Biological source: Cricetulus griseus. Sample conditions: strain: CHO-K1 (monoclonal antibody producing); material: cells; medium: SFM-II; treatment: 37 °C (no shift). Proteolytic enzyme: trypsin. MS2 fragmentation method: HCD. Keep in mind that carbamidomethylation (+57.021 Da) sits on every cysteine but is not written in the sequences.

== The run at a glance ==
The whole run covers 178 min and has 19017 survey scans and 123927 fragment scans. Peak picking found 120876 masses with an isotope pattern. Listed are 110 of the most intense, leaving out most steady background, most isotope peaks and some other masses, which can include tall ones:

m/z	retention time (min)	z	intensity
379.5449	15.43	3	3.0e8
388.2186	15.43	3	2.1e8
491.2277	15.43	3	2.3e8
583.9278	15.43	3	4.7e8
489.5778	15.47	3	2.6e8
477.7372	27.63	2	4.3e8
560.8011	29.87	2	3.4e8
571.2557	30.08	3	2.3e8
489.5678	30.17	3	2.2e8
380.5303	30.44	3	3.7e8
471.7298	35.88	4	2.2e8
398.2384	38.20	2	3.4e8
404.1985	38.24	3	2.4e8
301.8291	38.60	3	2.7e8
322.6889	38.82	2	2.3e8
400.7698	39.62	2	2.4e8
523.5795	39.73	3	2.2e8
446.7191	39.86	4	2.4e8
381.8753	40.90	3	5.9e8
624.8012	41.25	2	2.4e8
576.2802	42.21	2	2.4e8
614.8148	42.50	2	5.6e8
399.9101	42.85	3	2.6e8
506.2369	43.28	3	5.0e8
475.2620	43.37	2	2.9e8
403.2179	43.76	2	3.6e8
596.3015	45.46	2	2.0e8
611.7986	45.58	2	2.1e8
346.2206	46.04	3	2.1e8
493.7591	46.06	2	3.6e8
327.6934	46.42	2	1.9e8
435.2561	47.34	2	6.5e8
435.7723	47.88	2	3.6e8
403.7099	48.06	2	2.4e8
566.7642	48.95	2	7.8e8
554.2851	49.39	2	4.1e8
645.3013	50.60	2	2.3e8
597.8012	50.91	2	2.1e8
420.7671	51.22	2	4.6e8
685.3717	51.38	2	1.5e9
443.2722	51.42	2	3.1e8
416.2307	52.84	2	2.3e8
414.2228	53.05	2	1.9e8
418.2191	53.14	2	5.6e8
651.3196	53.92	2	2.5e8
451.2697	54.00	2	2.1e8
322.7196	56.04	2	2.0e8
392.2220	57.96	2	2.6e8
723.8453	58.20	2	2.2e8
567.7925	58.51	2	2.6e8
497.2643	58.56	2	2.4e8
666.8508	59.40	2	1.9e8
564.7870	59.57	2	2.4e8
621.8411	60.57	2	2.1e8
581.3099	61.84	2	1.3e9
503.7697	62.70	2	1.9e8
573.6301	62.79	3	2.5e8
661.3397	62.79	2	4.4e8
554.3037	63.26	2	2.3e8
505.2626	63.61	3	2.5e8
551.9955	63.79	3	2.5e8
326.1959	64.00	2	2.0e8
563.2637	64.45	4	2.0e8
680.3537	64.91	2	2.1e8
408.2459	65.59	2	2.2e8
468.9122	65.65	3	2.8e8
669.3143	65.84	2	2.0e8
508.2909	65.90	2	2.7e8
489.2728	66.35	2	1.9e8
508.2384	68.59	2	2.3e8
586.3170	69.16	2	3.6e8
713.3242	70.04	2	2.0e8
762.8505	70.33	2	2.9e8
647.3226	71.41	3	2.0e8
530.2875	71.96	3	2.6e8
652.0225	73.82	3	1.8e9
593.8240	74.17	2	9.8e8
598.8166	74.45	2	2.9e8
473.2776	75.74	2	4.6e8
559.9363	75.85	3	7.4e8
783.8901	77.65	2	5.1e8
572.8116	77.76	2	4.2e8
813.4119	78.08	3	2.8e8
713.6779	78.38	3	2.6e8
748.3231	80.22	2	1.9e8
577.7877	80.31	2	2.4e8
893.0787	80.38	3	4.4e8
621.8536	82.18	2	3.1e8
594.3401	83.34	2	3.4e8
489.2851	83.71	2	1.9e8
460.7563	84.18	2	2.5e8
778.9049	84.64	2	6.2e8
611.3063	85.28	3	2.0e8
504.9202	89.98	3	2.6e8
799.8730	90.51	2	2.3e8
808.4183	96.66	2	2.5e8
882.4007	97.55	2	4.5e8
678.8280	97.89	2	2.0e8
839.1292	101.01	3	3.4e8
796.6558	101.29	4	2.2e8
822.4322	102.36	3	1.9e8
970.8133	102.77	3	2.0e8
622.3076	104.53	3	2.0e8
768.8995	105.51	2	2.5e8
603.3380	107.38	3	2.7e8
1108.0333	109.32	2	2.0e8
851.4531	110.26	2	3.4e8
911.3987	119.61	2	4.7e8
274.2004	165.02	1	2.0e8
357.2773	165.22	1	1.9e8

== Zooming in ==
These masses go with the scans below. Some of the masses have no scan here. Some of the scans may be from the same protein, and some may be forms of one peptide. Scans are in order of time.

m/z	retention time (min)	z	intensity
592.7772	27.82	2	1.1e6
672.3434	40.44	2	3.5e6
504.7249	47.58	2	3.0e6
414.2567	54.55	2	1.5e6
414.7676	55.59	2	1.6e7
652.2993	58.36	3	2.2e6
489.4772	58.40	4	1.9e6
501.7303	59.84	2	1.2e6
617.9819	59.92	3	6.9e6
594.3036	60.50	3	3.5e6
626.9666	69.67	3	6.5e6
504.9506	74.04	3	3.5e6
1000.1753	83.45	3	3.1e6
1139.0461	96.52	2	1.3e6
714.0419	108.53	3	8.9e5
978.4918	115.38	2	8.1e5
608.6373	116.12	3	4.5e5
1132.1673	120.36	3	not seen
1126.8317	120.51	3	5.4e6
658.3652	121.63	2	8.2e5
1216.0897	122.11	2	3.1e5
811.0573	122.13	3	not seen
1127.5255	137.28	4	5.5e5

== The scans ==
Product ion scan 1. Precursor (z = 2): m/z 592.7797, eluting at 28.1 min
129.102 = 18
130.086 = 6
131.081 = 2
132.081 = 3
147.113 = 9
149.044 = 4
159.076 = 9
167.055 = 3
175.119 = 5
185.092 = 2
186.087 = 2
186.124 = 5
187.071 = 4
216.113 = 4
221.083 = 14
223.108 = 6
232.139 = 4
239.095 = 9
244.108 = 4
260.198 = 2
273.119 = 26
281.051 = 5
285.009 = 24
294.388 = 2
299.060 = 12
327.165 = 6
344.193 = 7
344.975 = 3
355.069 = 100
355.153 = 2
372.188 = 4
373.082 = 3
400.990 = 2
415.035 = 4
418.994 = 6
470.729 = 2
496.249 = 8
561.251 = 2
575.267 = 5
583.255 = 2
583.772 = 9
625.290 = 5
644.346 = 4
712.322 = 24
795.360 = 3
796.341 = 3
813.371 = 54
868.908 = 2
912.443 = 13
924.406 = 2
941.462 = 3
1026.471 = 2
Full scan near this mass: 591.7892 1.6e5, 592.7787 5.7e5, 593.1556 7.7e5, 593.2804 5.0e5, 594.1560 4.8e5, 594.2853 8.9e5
Top hit: TGNVTSEGTYR, very strong, 99%
Matched peaks:
| m/z | ion |
|---|---|
| 131.081 | a2 |
| 159.076 | b2 |
| 175.119 | y1 |
| 273.119 | b3 |
| 344.193 | a4 |
| 372.188 | b4 |
| 496.249 | y4 |
| 583.772 | parent-H2O++ |
| 625.290 | y5 |
| 712.322 | y6 |
| 795.360 | y7-H2O |
| 796.341 | y7-NH3 |
| 813.371 | y7 |
| 912.443 | y8 |
| 1026.471 | y9 |

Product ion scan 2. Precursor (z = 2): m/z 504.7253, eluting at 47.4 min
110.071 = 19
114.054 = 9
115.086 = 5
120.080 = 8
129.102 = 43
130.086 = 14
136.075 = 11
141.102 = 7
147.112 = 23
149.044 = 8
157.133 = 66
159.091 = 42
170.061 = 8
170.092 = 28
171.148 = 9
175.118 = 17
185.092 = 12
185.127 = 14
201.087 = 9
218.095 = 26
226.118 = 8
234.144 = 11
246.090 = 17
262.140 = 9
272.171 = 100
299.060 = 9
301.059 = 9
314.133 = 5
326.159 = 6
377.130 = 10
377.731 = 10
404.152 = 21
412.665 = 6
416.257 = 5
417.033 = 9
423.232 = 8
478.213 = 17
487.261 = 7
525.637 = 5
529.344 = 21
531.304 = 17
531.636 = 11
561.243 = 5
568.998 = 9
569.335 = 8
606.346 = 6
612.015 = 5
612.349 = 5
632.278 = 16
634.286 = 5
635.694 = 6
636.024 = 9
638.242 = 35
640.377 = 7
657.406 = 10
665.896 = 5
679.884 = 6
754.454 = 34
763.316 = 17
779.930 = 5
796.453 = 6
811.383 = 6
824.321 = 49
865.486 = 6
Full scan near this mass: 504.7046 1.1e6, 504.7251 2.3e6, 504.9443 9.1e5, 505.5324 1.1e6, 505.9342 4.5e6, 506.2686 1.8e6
Top hit: ALWCSEDK, very strong, 99%
Matched peaks:
| m/z | ion |
|---|---|
| 129.102 | y1-H2O |
| 130.086 | y1-NH3 |
| 147.112 | y1 |
| 157.133 | a2 |
| 159.091 | W immonium |
| 185.127 | b2 |
| 262.140 | y2 |
| 404.152 | y6-NH3++ |
| 412.665 | y6++ |
| 478.213 | y4 |
| 638.242 | y5 |
| 824.321 | y6 |

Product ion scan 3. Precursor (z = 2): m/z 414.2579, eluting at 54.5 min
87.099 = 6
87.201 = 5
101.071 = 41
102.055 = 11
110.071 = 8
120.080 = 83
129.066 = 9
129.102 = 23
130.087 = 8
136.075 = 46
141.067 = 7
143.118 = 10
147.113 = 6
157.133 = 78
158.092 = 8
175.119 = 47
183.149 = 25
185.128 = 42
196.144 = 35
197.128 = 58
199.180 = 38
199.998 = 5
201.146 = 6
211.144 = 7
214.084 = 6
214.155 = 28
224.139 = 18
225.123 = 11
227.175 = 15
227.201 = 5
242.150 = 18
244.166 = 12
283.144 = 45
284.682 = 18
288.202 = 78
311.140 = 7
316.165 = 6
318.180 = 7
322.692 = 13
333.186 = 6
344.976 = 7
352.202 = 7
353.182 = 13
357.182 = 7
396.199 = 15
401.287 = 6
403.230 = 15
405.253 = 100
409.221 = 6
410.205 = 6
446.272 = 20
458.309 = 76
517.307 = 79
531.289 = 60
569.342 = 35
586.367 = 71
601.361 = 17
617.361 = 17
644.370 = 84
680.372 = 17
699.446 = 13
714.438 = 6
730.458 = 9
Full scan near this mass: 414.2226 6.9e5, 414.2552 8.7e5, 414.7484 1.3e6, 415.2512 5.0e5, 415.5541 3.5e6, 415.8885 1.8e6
Top hit: QLQGLLR, very strong, 99%
Matched peaks:
| m/z | ion |
|---|---|
| 101.071 | a1 |
| 158.092 | y1-NH3 |
| 175.119 | y1 |
| 214.155 | a2 |
| 224.139 | b2-H2O |
| 225.123 | b2-NH3 |
| 242.150 | b2 |
| 288.202 | y2 |
| 353.182 | b3-NH3 |
| 401.287 | y3 |
| 405.253 | parent-H2O++ |
| 409.221 | b4-H2O |
| 410.205 | b4-NH3 |
| 458.309 | y4 |
| 569.342 | y5-NH3 |
| 586.367 | y5 |
| 699.446 | y6 |

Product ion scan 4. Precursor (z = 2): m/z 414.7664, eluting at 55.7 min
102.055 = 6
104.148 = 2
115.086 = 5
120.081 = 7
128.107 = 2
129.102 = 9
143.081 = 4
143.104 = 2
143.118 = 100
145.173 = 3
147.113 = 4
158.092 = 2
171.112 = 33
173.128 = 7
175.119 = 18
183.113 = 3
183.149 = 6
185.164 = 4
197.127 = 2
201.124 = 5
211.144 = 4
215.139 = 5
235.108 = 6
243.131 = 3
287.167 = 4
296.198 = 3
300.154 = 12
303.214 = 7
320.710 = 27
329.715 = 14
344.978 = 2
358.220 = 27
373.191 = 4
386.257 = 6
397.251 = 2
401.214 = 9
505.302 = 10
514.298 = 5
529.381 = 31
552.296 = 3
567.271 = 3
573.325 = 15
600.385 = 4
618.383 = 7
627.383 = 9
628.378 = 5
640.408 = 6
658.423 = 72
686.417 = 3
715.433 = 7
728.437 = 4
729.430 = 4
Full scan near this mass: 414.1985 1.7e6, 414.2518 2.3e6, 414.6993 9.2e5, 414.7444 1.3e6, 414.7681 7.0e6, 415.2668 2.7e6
Top hit: unknown

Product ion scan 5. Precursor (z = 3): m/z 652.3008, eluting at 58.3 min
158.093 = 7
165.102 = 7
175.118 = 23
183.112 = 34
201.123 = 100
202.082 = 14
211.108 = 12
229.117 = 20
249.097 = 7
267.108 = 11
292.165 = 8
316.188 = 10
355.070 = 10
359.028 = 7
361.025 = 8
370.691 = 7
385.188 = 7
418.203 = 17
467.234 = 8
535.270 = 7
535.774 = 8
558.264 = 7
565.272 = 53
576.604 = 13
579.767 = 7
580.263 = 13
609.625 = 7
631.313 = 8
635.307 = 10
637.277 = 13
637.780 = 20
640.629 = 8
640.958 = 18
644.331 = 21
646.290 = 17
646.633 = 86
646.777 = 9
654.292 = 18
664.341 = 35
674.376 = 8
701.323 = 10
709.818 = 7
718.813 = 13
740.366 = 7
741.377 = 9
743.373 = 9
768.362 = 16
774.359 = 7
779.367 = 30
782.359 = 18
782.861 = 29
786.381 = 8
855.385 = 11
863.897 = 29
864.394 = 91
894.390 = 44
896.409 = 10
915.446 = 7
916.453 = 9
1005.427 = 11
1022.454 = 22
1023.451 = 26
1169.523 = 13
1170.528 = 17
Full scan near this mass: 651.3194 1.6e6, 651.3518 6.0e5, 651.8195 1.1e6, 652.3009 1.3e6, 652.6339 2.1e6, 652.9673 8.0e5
Top hit: EVYKEHFQDDVFNER, very strong, 99%
Matched peaks:
| m/z | ion |
|---|---|
| 158.093 | y1-NH3 |
| 175.118 | y1 |
| 201.123 | a2 |
| 211.108 | b2-H2O |
| 229.117 | b2 |
| 249.097 | int(EH-H2O) |
| 267.108 | int(EH) |
| 292.165 | int(YK) |
| 418.203 | y3 |
| 467.234 | b7++ |
| 558.264 | int(YKEH) |
| 565.272 | y4 |
| 579.767 | b9-H2O++ |
| 580.263 | b9-NH3++ |
| 631.313 | b5-H2O |
| 637.277 | b10-H2O++ |
| 637.780 | b10-NH3++ |
| 646.290 | b10++ |
| 646.633 | parent-NH3+++ |
| 664.341 | y5 |
| 768.362 | b6-H2O |
| 779.367 | y6 |
| 782.359 | y12++ |
| 782.861 | y12++ M+1 |
| 786.381 | b6 |
| 855.385 | y13-NH3++ |
| 863.897 | y13++ |
| 894.390 | y7 |
| 915.446 | b7-H2O |
| 1005.427 | y8-NH3 |
| 1022.454 | y8 |
| 1023.451 | y8 M+1 |
| 1169.523 | y9 |
| 1170.528 | y9 M+1 |

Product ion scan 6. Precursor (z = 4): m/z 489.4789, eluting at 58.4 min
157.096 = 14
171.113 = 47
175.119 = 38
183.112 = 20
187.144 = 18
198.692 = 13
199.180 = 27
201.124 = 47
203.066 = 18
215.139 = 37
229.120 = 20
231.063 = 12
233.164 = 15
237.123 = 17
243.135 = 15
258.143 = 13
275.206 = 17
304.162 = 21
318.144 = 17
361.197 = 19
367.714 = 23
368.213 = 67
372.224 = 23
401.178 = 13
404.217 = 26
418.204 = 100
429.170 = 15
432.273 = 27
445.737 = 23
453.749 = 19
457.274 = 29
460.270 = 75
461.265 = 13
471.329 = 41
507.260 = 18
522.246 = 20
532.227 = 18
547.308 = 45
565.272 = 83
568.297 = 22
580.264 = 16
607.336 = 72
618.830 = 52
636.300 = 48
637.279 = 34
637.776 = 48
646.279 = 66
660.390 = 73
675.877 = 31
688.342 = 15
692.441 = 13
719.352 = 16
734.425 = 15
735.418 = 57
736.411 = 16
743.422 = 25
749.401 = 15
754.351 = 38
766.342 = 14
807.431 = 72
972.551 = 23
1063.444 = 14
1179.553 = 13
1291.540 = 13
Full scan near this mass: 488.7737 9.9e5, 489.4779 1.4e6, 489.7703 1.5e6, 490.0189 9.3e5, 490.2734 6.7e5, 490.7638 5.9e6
Same neutral mass as scan 5, in a different charge state and at about the same time. The peaks in common include scan 5's b2, b10++, y1, y3 and y4.
Top hit: EVYKEHFQDDVFNER, strong, 90%
Matched peaks:
| m/z | ion |
|---|---|
| 175.119 | y1 |
| 201.124 | a2 |
| 229.120 | b2 |
| 304.162 | y2 |
| 401.178 | y3-NH3 |
| 418.204 | y3 |
| 522.246 | b8-H2O++ |
| 565.272 | y4 |
| 580.264 | b9-NH3++ |
| 637.279 | b10-H2O++ |
| 637.776 | b10-NH3++ |
| 646.279 | b10++ |

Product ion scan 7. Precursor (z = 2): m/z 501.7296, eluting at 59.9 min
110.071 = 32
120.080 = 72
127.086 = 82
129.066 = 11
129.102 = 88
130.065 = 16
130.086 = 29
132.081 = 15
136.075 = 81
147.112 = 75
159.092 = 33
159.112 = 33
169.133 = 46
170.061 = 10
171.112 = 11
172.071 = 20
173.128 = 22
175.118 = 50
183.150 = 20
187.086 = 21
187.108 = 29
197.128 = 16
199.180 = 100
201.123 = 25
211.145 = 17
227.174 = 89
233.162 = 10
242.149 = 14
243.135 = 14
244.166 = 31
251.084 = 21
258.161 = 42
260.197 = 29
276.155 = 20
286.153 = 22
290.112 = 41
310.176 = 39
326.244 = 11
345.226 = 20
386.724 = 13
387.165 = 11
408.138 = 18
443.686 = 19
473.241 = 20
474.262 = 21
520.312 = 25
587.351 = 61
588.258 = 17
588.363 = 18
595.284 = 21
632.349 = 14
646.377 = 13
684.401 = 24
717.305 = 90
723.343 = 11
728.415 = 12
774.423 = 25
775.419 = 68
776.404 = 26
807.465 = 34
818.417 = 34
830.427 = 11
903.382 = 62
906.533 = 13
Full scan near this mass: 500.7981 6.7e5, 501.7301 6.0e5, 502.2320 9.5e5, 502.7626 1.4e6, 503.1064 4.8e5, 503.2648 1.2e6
Top hit: VWEDYYK, very strong, 99%
Matched peaks:
| m/z | ion |
|---|---|
| 129.102 | y1-H2O |
| 130.086 | y1-NH3 |
| 136.075 | Y immonium |
| 147.112 | y1 |
| 159.092 | W immonium |
| 258.161 | a2 |
| 286.153 | b2 |
| 310.176 | y2 |
| 408.138 | int(EDY) |
| 443.686 | y6-NH3++ |
| 473.241 | y3 |
| 588.258 | y4 |
| 717.305 | y5 |
| 903.382 | y6 |

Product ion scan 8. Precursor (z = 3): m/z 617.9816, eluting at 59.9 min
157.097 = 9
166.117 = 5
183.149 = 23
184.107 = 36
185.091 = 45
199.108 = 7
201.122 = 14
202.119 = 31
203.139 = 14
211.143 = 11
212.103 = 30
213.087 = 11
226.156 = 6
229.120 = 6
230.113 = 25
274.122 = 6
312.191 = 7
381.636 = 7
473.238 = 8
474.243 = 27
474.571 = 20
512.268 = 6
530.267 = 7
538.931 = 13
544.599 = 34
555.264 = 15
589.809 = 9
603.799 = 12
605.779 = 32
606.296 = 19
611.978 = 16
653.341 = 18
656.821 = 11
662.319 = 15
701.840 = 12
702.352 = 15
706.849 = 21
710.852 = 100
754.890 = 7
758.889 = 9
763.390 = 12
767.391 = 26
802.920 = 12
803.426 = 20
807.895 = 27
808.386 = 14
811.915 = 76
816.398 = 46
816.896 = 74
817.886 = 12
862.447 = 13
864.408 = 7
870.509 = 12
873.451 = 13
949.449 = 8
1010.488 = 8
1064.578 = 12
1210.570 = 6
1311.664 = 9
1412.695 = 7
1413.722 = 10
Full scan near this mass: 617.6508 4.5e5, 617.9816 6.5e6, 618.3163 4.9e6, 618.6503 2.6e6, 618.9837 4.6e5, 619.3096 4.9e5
Top hit: QTPLTCSGHTRPVVDLA, very strong, 99%
Matched peaks:
| m/z | ion |
|---|---|
| 202.119 | a2 |
| 203.139 | y2 |
| 212.103 | b2-H2O |
| 213.087 | b2-NH3 |
| 230.113 | b2 |
| 312.191 | int(TPL) |
| 611.978 | parent-H2O+++ |
| 706.849 | y13++ |
| 754.890 | y14-NH3++ |
| 758.889 | b14-H2O++ |
| 763.390 | y14++ |
| 802.920 | y15-H2O++ |
| 803.426 | y15-H2O++ M+1 |
| 811.915 | y15++ |
| 816.398 | b15-H2O++ |
| 816.896 | b15-NH3++ |
| 862.447 | y16++ |
| 870.509 | y8 |
| 873.451 | b16-NH3++ |
| 1064.578 | y10 |
| 1311.664 | y12 |
| 1412.695 | y13 |

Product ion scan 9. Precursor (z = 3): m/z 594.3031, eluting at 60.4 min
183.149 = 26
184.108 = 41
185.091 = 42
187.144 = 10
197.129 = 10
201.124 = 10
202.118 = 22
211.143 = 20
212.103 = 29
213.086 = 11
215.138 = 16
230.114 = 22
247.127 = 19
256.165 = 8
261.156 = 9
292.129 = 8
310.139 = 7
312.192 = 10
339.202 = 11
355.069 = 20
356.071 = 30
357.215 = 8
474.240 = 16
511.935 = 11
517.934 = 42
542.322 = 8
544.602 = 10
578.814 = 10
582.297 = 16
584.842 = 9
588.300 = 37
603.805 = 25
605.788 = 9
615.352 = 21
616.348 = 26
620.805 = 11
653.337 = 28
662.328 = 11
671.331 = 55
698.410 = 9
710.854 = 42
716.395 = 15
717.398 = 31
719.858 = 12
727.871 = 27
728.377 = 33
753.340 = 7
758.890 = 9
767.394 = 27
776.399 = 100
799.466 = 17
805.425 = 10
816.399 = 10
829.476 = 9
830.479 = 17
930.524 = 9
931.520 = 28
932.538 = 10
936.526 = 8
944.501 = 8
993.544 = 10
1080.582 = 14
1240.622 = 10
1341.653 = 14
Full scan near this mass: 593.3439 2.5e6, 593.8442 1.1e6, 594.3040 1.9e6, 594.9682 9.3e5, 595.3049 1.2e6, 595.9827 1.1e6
Compared with scan 8, the neutral mass is about 71.04 Da lighter. The peaks in common include that scan's b2. Shifted by that mass, divided by the ion's charge: that scan's y8 to 799.466 (y7 here), y10 to 993.544 (y9 here), y12 to 1240.622 (y11 here), y13 to 1341.653 (y12 here), y13++ to 671.331 (y12++ here).
Top hit: QTPLTCSGHTRPVVDL, very strong, 99%
Matched peaks:
| m/z | ion |
|---|---|
| 202.118 | a2 |
| 212.103 | b2-H2O |
| 213.086 | b2-NH3 |
| 230.114 | b2 |
| 247.127 | y2 |
| 310.139 | b3-NH3 |
| 312.192 | int(TPL) |
| 517.934 | y14+++ |
| 542.322 | y5 |
| 588.300 | parent-H2O+++ |
| 620.805 | y11++ |
| 662.328 | y12-H2O++ |
| 671.331 | y12++ |
| 698.410 | y6 |
| 727.871 | y13++ |
| 728.377 | y13++ M+1 |
| 758.890 | b14-H2O++ |
| 767.394 | y14-H2O++ |
| 776.399 | y14++ |
| 799.466 | y7 |
| 816.399 | b15-H2O++ |
| 936.526 | y8 |
| 993.544 | y9 |
| 1080.582 | y10 |
| 1240.622 | y11 |
| 1341.653 | y12 |

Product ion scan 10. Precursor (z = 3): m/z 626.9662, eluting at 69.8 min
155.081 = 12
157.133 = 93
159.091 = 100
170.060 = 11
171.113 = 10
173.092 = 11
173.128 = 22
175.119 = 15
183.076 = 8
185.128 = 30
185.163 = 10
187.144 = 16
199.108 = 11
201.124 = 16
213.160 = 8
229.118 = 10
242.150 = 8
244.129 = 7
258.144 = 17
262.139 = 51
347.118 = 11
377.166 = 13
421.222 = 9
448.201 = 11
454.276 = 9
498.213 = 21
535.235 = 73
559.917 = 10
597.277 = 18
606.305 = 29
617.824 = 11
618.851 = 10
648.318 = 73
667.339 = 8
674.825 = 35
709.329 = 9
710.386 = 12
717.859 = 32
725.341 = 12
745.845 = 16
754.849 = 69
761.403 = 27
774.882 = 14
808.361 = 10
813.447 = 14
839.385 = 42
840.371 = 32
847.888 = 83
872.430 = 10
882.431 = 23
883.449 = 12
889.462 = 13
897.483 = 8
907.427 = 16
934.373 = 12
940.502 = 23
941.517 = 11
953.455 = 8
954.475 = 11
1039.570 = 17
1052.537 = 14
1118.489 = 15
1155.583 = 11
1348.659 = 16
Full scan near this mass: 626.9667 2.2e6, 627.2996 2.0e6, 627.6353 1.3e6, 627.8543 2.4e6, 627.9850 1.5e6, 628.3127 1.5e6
Relative to scan 2, the neutral mass is about 870.44 Da heavier. Recurring here: that scan's b2 and y2. Moved by the same mass, divided by the ion's charge: scan 2's y4 to 1348.659 (y12 here), y6++ to 847.888 (y14++ here).
Top hit: ALWCSEDKQILSADDK, very strong, 99%
Matched peaks:
| m/z | ion |
|---|---|
| 157.133 | a2 |
| 159.091 | W immonium |
| 173.128 | int(LS-CO) |
| 185.128 | b2 |
| 201.124 | int(LS) |
| 242.150 | int(QI) |
| 244.129 | y2-H2O |
| 262.139 | y2 |
| 347.118 | int(WC) |
| 377.166 | y3 |
| 448.201 | y4 |
| 535.235 | y5 |
| 648.318 | y6 |
| 674.825 | y12++ |
| 745.845 | y13-H2O++ |
| 754.849 | y13++ |
| 761.403 | y7 |
| 847.888 | y14++ |
| 872.430 | y8-NH3 |
| 889.462 | y8 |
| 1118.489 | b9 |
| 1348.659 | y12 |

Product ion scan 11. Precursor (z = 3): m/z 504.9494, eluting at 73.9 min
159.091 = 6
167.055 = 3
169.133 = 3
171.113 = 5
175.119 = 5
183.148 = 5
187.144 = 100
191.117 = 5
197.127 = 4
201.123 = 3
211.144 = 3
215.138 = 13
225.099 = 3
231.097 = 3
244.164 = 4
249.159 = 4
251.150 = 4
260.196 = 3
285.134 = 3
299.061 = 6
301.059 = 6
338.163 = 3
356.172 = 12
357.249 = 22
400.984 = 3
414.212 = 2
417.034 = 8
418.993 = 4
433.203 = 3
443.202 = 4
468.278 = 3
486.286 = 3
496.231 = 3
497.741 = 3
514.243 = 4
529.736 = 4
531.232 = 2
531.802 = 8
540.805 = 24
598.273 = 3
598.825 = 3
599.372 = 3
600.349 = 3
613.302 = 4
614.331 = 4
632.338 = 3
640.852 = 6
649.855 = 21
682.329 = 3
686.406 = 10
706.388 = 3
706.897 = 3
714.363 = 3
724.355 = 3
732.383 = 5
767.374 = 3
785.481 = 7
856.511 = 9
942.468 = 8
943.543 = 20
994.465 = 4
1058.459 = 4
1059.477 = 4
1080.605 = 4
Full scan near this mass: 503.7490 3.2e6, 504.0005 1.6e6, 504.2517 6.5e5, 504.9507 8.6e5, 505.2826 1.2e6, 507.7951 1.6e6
Top hit: TIAFHSAVSLEPIK, very strong, 99%
Matched peaks:
| m/z | ion |
|---|---|
| 171.113 | int(AV) |
| 183.148 | int(PI-CO) |
| 187.144 | a2 |
| 197.127 | b2-H2O |
| 201.123 | int(SL) |
| 211.144 | int(PI) |
| 215.138 | b2 |
| 225.099 | int(HS) |
| 260.196 | y2 |
| 285.134 | int(FH) |
| 356.172 | int(AFH) |
| 357.249 | y3 |
| 443.202 | int(AFHS) |
| 468.278 | y4-H2O |
| 486.286 | y4 |
| 531.802 | y10-H2O++ |
| 540.805 | y10++ |
| 599.372 | y5 |
| 614.331 | y11++ |
| 640.852 | y12-H2O++ |
| 649.855 | y12++ |
| 686.406 | y6 |
| 706.388 | y13++ |
| 785.481 | y7 |
| 856.511 | y8 |
| 943.543 | y9 |
| 1080.605 | y10 |

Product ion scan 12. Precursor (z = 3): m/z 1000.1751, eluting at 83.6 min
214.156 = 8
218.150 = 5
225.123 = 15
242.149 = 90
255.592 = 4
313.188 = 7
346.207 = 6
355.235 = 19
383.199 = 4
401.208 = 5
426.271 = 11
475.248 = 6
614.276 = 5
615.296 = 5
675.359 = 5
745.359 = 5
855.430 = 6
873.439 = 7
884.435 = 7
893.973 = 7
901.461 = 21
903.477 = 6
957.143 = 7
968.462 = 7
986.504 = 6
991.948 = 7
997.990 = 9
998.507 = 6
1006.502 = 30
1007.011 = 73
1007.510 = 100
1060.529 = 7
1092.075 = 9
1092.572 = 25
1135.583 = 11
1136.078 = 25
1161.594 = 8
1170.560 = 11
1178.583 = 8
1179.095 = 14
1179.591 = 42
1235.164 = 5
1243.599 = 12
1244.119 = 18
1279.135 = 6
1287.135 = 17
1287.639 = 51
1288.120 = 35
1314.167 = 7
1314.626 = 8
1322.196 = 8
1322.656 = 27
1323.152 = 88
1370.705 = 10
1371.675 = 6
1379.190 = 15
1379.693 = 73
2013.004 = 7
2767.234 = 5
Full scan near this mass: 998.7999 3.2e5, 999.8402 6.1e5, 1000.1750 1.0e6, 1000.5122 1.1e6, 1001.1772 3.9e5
Top hit: unidentified

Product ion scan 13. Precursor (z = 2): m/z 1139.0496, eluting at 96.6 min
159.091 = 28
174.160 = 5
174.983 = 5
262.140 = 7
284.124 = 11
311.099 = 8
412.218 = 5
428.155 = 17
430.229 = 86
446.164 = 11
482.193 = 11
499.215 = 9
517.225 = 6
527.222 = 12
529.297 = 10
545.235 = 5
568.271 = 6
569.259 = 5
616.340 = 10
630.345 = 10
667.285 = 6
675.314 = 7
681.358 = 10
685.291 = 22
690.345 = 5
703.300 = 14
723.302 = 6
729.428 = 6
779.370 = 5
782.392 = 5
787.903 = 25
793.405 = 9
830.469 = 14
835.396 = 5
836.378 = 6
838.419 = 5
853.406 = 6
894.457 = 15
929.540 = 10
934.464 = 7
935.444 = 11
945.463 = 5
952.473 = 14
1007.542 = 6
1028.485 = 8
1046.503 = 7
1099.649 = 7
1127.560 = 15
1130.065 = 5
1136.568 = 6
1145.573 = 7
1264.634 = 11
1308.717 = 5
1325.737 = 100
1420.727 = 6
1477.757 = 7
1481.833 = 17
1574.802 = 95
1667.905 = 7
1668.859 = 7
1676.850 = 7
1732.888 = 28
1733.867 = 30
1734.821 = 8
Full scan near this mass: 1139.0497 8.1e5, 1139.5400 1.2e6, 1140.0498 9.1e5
Top hit: GDWSVGTPGGVQEITYTVPADK, very strong, 99%
Matched peaks:
| m/z | ion |
|---|---|
| 159.091 | W immonium |
| 262.140 | y2 |
| 284.124 | int(PAD) |
| 412.218 | y4-H2O |
| 428.155 | b4-H2O |
| 430.229 | y4 |
| 446.164 | b4 |
| 527.222 | b5-H2O |
| 529.297 | y5 |
| 545.235 | b5 |
| 568.271 | int(PGGVQE) |
| 630.345 | y6 |
| 685.291 | b7-H2O |
| 703.300 | b7 |
| 787.903 | y15++ |
| 793.405 | y7 |
| 838.419 | y16++ |
| 894.457 | y8 |
| 1007.542 | y9 |
| 1130.065 | parent-H2O++ |
| 1136.568 | y10 |
| 1264.634 | y11 |
| 1420.727 | y13 |
| 1477.757 | y14 |
| 1574.802 | y15 |
| 1732.888 | y17 |
Looks chimeric with: VLNGPEGEGVPEAVVTLNNQIK, 2+, precursor 1139.11. Ions: y5 616.340, y6 729.428, y7 830.469, b9 853.406, y8 929.540, b10 952.473, y10 1099.649, y12 1325.737, y14 1481.833

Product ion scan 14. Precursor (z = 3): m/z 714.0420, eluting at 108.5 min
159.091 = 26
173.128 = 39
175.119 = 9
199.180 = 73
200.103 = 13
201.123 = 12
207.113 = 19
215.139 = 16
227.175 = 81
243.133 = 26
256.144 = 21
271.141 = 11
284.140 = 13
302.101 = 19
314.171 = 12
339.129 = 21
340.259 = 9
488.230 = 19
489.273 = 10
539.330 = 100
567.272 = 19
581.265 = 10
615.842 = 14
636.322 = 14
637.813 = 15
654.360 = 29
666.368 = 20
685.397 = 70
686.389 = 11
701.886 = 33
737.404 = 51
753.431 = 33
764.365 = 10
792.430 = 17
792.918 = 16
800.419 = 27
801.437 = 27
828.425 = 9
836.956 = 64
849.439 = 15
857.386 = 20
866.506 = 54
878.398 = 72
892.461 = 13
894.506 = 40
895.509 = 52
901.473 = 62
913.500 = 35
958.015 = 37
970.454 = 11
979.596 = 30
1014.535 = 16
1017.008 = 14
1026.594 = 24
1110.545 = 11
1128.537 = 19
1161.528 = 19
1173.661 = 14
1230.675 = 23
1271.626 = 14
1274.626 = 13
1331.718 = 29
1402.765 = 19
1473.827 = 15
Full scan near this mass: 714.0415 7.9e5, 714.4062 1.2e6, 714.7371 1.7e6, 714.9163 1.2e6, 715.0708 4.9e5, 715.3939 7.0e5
Top hit: TRYEDVNPWLLVDPVAPR, very strong, 99%
Matched peaks:
| m/z | ion |
|---|---|
| 159.091 | W immonium |
| 175.119 | y1 |
| 488.230 | b8++ |
| 539.330 | y5 |
| 581.265 | b9++ |
| 637.813 | b10++ |
| 654.360 | y6 |
| 753.431 | y7 |
| 764.365 | b6 |
| 866.506 | y8 |
| 878.398 | b7 |
| 979.596 | y9 |
| 1161.528 | b9 |
| 1274.626 | b10 |
Looks chimeric with: LLLEAQAATGFLLDPVKGER, 3+, precursor 714.41. Ions: b2 227.175, b3 340.259, y6 685.397, y9 1026.594, y10 1173.661, y13 1402.765

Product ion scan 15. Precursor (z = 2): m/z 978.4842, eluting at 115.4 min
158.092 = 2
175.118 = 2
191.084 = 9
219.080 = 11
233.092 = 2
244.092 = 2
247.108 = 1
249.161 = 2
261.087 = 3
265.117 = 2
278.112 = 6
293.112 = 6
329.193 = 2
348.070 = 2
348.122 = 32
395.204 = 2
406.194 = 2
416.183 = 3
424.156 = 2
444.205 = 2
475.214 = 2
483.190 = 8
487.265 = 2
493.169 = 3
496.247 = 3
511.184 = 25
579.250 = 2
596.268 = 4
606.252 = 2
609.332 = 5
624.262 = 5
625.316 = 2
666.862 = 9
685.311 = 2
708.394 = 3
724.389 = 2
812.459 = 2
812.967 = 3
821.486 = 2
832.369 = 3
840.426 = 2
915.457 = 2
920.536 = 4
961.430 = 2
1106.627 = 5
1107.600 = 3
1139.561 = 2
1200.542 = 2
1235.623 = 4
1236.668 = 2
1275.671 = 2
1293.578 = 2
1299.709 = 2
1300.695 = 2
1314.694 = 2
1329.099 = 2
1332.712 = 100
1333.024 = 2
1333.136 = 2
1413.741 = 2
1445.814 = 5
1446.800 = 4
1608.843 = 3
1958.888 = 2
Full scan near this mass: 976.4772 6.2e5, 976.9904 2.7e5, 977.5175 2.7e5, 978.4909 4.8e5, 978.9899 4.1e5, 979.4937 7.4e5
Top hit: SMEYIPEGEVLVLTYGR, very strong, 99%
Matched peaks:
| m/z | ion |
|---|---|
| 158.092 | y1-NH3 |
| 175.118 | y1 |
| 191.084 | a2 |
| 219.080 | b2 |
| 247.108 | int(TY-H2O) |
| 265.117 | int(TY) |
| 293.112 | int(EY) |
| 348.122 | b3 |
| 395.204 | y3 |
| 406.194 | int(EYI) |
| 483.190 | a4 |
| 493.169 | b4-H2O |
| 496.247 | y4 |
| 511.184 | b4 |
| 596.268 | a5 |
| 606.252 | b5-H2O |
| 609.332 | y5 |
| 624.262 | b5 |
| 625.316 | int(PEGEVL) |
| 666.862 | y12++ |
| 708.394 | y6 |
| 821.486 | y7 |
| 832.369 | b7-H2O |
| 1106.627 | y10 |
| 1314.694 | y12-H2O |
| 1332.712 | y12 |
| 1445.814 | y13 |
| 1608.843 | y14 |

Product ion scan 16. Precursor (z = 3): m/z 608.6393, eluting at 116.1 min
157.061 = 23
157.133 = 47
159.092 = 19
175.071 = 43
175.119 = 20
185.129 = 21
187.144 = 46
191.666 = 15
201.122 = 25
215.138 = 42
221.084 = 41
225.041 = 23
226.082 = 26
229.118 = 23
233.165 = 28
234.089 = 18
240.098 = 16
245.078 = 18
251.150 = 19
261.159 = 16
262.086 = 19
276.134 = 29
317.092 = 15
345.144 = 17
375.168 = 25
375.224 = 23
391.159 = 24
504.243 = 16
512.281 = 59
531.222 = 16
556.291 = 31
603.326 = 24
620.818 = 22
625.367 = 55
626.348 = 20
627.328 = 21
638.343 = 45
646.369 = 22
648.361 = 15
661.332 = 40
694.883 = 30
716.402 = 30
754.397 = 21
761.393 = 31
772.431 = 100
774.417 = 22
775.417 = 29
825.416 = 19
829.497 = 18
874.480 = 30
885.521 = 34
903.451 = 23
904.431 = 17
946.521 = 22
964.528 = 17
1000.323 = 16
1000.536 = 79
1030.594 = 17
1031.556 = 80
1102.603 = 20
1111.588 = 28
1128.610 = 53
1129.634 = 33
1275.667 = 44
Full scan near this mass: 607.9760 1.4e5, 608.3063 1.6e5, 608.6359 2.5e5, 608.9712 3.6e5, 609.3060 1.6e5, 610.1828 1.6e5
Top hit: SSCTLFQDIFLHLDK, very strong, 99%
Matched peaks:
| m/z | ion |
|---|---|
| 157.061 | b2-H2O |
| 175.071 | b2 |
| 317.092 | b3-H2O |
| 375.168 | int(CTL) |
| 375.224 | y3 |
| 391.159 | int(FQD) |
| 504.243 | int(LFQD) |
| 512.281 | y4 |
| 531.222 | b5-H2O |
| 556.291 | y9-NH3++ |
| 625.367 | y5 |
| 638.343 | y10++ |
| 694.883 | y11++ |
| 772.431 | y6 |
| 825.416 | y13++ |
| 885.521 | y7 |
| 1000.536 | y8 |
| 1111.588 | y9-NH3 |
| 1128.610 | y9 |
| 1275.667 | y10 |

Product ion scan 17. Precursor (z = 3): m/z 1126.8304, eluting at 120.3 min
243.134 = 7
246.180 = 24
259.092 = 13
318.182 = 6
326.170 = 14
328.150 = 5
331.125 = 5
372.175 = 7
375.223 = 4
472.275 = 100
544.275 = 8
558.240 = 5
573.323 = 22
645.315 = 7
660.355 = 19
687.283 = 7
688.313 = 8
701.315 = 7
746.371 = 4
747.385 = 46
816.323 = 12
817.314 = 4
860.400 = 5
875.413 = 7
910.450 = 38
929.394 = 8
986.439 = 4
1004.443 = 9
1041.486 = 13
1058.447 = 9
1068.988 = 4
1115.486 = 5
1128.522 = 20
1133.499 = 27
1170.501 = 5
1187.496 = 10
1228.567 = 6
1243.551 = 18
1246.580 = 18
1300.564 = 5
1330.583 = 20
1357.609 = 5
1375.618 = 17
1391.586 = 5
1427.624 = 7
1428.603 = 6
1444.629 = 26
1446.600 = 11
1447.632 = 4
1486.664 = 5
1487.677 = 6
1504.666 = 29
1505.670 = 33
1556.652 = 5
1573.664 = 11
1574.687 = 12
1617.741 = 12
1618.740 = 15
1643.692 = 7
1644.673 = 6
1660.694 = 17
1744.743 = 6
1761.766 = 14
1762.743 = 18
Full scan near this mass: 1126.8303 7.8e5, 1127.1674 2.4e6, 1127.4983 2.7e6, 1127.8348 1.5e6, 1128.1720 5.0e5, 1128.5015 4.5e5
Top hit: IGFPETTEEELEEITSENSDSMYSSTPEVK, very strong, 99%
Matched peaks:
| m/z | ion |
|---|---|
| 243.134 | int(EL) |
| 246.180 | y2 |
| 259.092 | int(EE) |
| 318.182 | b3 |
| 326.170 | int(PEV) |
| 328.150 | int(PET) |
| 331.125 | int(SEN) |
| 372.175 | int(EEL) |
| 375.223 | y3 |
| 472.275 | y4 |
| 544.275 | b5 |
| 558.240 | int(PETTE) |
| 573.323 | y5 |
| 660.355 | y6 |
| 687.283 | int(PETTEE) |
| 746.371 | b7 |
| 747.385 | y7 |
| 875.413 | b8 |
| 910.450 | y8 |
| 986.439 | b9-H2O |
| 1041.486 | y9 |
| 1058.447 | y19-NH3++ |
| 1115.486 | b10-H2O |
| 1128.522 | y10 |
| 1133.499 | b10 |
| 1228.567 | b11-H2O |
| 1243.551 | y11 |
| 1246.580 | b11 |
| 1330.583 | y12 |
| 1357.609 | b12-H2O |
| 1375.618 | b12 |
| 1444.629 | y13 |
| 1486.664 | b13-H2O |
| 1487.677 | b13-H2O M+1 |
| 1504.666 | b13 |
| 1505.670 | b13 M+1 |
| 1556.652 | y14-NH3 |
| 1573.664 | y14 |
| 1617.741 | b14 |
| 1618.740 | b14 M+1 |
| 1660.694 | y15 |

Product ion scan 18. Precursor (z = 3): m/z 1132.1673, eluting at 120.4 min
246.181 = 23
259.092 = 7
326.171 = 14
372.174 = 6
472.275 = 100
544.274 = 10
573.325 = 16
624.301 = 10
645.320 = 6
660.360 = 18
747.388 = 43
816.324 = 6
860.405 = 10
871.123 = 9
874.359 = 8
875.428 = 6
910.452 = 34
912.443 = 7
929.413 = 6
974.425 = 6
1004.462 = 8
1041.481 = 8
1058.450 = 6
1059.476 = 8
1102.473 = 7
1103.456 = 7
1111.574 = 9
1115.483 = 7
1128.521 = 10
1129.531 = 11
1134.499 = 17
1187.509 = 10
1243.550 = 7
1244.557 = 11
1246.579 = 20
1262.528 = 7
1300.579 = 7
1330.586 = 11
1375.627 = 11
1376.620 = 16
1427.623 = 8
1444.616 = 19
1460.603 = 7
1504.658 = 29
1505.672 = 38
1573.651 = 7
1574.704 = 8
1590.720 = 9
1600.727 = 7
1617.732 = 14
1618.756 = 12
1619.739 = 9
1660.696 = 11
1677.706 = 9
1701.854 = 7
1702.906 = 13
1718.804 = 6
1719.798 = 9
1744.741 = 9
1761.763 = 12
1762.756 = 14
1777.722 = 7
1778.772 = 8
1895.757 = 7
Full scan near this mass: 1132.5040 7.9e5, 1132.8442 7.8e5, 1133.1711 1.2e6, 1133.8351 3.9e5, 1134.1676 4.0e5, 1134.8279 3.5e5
Against scan 17, the neutral mass is about 16.01 Da heavier. Recurring here: scan 17's b13, b14, y2, y4, y5, y6, y7 and y8.
Top hit: IGFPETTEEELEEITSENSDSM[+15.9949]YSSTPEVK, very strong, 99%
Matched peaks:
| m/z | ion |
|---|---|
| 246.181 | y2 |
| 259.092 | int(EE) |
| 326.171 | int(PEV) |
| 372.174 | int(EEL) |
| 472.275 | y4 |
| 544.274 | b5 |
| 573.325 | y5 |
| 645.320 | b6 |
| 660.360 | y6 |
| 747.388 | y7 |
| 875.428 | b8 |
| 910.452 | y8 |
| 1004.462 | b9 |
| 1115.483 | b10-H2O |
| 1187.509 | y21-NH3++ |
| 1246.579 | b11 |
| 1375.627 | b12 |
| 1376.620 | b12 M+1 |
| 1460.603 | y13 |
| 1504.658 | b13 |
| 1505.672 | b13 M+1 |
| 1617.732 | b14 |
| 1718.804 | b15 |
| 1719.798 | b15 M+1 |
| 1777.722 | y16 |

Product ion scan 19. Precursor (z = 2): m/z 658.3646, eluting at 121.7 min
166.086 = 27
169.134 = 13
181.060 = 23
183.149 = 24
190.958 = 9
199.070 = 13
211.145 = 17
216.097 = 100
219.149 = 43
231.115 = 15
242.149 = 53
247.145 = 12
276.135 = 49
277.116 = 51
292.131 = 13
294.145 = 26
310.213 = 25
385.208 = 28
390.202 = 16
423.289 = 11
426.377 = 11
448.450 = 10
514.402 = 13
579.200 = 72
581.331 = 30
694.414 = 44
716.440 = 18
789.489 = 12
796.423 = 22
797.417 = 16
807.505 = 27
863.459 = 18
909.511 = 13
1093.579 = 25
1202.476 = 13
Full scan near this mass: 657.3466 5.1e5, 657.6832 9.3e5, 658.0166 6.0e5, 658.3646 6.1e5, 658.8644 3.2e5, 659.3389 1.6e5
Top hit: SQPISSPVILQF, very strong, 99%
Matched peaks:
| m/z | ion |
|---|---|
| 166.086 | y1 |
| 199.070 | b2-NH3 |
| 216.097 | b2 |
| 276.135 | y2-H2O |
| 277.116 | y2-NH3 |
| 294.145 | y2 |
| 310.213 | int(PVI) |
| 385.208 | int(PISS) |
| 390.202 | y3-NH3 |
| 581.331 | int(PISSPV) |
| 716.440 | y6 |
| 796.423 | b8 |
| 909.511 | b9 |

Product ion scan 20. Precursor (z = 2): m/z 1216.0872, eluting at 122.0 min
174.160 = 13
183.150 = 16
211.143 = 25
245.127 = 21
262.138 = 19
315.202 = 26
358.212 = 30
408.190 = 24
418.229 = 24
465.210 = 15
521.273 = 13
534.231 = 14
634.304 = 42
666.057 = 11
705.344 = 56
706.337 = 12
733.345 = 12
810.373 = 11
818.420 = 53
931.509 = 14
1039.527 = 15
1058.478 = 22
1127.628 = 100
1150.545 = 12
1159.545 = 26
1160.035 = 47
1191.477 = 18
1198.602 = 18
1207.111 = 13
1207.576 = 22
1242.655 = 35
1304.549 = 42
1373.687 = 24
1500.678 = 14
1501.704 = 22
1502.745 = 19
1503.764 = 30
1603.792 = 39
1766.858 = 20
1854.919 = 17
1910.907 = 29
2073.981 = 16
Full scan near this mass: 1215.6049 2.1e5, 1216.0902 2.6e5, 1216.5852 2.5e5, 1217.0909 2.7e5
Top hit: IPFYGSYTEMDPVIIASEGVDK, very strong, 99%
Matched peaks:
| m/z | ion |
|---|---|
| 183.150 | a2 |
| 211.143 | b2 |
| 245.127 | int(PF) |
| 262.138 | y2 |
| 358.212 | b3 |
| 408.190 | int(PFY) |
| 418.229 | y4 |
| 465.210 | int(PFYG) |
| 521.273 | b4 |
| 634.304 | y6 |
| 705.344 | y7 |
| 810.373 | b7-H2O |
| 818.420 | y8 |
| 931.509 | y9 |
| 1058.478 | b9 |
| 1127.628 | y11 |
| 1150.545 | y21-H2O++ |
| 1159.545 | y21++ |
| 1207.576 | parent-NH3++ |
| 1242.655 | y12 |
| 1304.549 | b11 |
| 1373.687 | y13 |
| 1500.678 | b13 |
| 1502.745 | y14 |
| 1603.792 | y15 |
| 1766.858 | y16 |
| 1910.907 | y18 |
| 2073.981 | y19 |

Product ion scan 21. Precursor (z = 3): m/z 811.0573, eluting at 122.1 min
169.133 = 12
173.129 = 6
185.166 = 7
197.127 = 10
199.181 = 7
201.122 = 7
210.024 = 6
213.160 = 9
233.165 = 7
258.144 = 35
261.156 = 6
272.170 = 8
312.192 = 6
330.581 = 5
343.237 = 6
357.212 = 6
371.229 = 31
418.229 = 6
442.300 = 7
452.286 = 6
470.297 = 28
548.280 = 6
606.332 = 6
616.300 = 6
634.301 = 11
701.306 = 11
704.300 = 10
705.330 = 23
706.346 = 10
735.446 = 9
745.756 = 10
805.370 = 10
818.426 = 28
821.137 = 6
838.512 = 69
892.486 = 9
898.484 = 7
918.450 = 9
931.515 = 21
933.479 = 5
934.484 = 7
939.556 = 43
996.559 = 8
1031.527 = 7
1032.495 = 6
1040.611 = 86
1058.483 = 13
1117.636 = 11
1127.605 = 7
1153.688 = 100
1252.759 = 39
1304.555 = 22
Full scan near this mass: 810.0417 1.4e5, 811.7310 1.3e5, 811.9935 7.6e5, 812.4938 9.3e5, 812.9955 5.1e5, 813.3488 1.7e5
The same neutral mass as scan 20, in a different charge state and at about the same time. Shared peaks include scan 20's b9, b11, y4, y6, y7, y8 and y9.
Top hit: IPFYGSYTEMDPVIIASEGVDK, strong, 90%
Matched peaks:
| m/z | ion |
|---|---|
| 418.229 | y4 |
| 616.300 | y6-H2O |
| 634.301 | y6 |
| 705.330 | y7 |
| 818.426 | y8 |
| 918.450 | y17-H2O++ |
| 931.515 | y9 |
| 1058.483 | b9 |
| 1304.555 | b11 |
Looks chimeric with: SGLLVLTTPLATLAPR, 2+, precursor 812.00. Ions: b3 258.144, y2 272.170, b4 371.229, b5 470.297, y8 838.512, y9 939.556, y10 1040.611, y11 1153.688, y12 1252.759

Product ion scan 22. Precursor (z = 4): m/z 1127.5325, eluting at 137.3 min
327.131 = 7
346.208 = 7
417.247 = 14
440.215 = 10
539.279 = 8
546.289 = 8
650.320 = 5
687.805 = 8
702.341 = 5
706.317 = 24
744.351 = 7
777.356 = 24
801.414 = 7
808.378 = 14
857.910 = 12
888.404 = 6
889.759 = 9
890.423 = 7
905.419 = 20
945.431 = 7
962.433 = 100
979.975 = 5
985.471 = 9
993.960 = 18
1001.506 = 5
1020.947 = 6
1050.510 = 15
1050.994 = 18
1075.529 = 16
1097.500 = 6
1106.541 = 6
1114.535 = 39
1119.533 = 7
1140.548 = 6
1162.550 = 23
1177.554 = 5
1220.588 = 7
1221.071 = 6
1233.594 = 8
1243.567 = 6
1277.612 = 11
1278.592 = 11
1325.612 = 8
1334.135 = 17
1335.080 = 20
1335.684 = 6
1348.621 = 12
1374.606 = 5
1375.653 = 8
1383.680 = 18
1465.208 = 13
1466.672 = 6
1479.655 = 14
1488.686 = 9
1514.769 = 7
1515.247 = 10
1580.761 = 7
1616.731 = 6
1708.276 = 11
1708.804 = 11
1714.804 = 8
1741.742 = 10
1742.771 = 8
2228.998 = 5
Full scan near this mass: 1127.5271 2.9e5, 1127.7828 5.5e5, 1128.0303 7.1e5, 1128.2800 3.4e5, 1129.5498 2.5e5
Top hit: HKQEDSLFEEMLQVSNAIQPDNIVYVMDASIGQACEAQAK, very strong, 99%
Matched peaks:
| m/z | ion |
|---|---|
| 327.131 | int(PDN) |
| 346.208 | y3 |
| 417.247 | y4 |
| 440.215 | int(PDNI) |
| 546.289 | y5 |
| 687.805 | b11++ |
| 706.317 | y6 |
| 744.351 | b12++ |
| 777.356 | y7 |
| 808.378 | b13++ |
| 857.910 | b14++ |
| 888.404 | y8-NH3 |
| 889.759 | b23+++ |
| 905.419 | y8 |
| 962.433 | y9 |
| 985.471 | b8 |
| 993.960 | b17++ |
| 1050.510 | b18++ |
| 1075.529 | y10 |
| 1097.500 | b9-NH3 |
| 1114.535 | b9 |
| 1140.548 | y21++ |
| 1162.550 | y11 |
| 1220.588 | b21++ |
| 1233.594 | y12 |
| 1243.567 | b10 |
| 1277.612 | b22++ |
| 1325.612 | b23-NH3++ |
| 1334.135 | b23++ |
| 1348.621 | y13 |
| 1374.606 | b11 |
| 1383.680 | b24++ |
| 1465.208 | b25++ |
| 1479.655 | y14 |
| 1514.769 | b26++ |
| 1708.276 | b30-NH3++ |
| 1714.804 | b14 |

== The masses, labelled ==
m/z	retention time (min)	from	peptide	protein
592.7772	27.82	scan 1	TGNVTSEGTYR	Acox3
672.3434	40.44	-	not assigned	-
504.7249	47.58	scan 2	ALWCSEDK	Strap
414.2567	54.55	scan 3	QLQGLLR	Multiple inositol polyphosphate phosphatase 1 (A0A061I9C8)
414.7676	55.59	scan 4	not assigned	-
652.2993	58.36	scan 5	EVYKEHFQDDVFNER	Nampt
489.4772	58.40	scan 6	EVYKEHFQDDVFNER	Nampt
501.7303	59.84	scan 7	VWEDYYK	Fubp3
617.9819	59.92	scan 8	QTPLTCSGHTRPVVDLA	Strap
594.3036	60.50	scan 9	QTPLTCSGHTRPVVDL	Strap
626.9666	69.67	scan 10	ALWCSEDKQILSADDK	Strap
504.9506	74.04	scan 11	TIAFHSAVSLEPIK	Strap
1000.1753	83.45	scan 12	not assigned	-
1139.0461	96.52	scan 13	GDWSVGTPGGVQEITYTVPADK	Fubp3
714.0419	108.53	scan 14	TRYEDVNPWLLVDPVAPR	Multiple inositol polyphosphate phosphatase 1 (A0A061I9C8)
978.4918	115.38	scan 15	SMEYIPEGEVLVLTYGR	Strap
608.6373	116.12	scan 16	SSCTLFQDIFLHLDK	Multiple inositol polyphosphate phosphatase 1 (A0A061I9C8)
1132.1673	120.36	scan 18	IGFPETTEEELEEITSENSDSM[+15.9949]YSSTPEVK	Strap
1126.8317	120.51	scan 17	IGFPETTEEELEEITSENSDSMYSSTPEVK	Strap
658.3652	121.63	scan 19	SQPISSPVILQF	Multiple inositol polyphosphate phosphatase 1 (A0A061I9C8)
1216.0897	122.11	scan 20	IPFYGSYTEMDPVIIASEGVDK	Srp54
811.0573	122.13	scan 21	IPFYGSYTEMDPVIIASEGVDK	Srp54
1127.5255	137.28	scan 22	HKQEDSLFEEMLQVSNAIQPDNIVYVMDASIGQACEAQAK	Srp54

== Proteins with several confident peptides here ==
- Scans 2, 8, 9, 10, 11, 15, 17 and 18: 7 peptides of Serine-threonine kinase receptor-associated protein (Strap, A0A8C2LHH8). These scans cover residues 5-21, 149-164, 188-218 and 320-349 of its 350 residues.
- Scans 3, 14, 16 and 19: 4 peptides of Multiple inositol polyphosphate phosphatase 1 (H671_3g11297, A0A061I9C8). These scans cover residues 88-105, 141-147, 366-380 and 388-399 of its 529 residues.
- Scans 7 and 13: 2 peptides of Far upstream element (FUSE) binding protein 3 (Fubp3, A0A8C2LXA1). These scans cover residues 344-365 and 515-521 of its 568 residues.
- Scans 20, 21 and 22: 2 peptides of Signal recognition particle 54 kDa protein (Srp54, A0A9J7JYH7). These scans cover residues 157-178 and 195-234 of its 575 residues.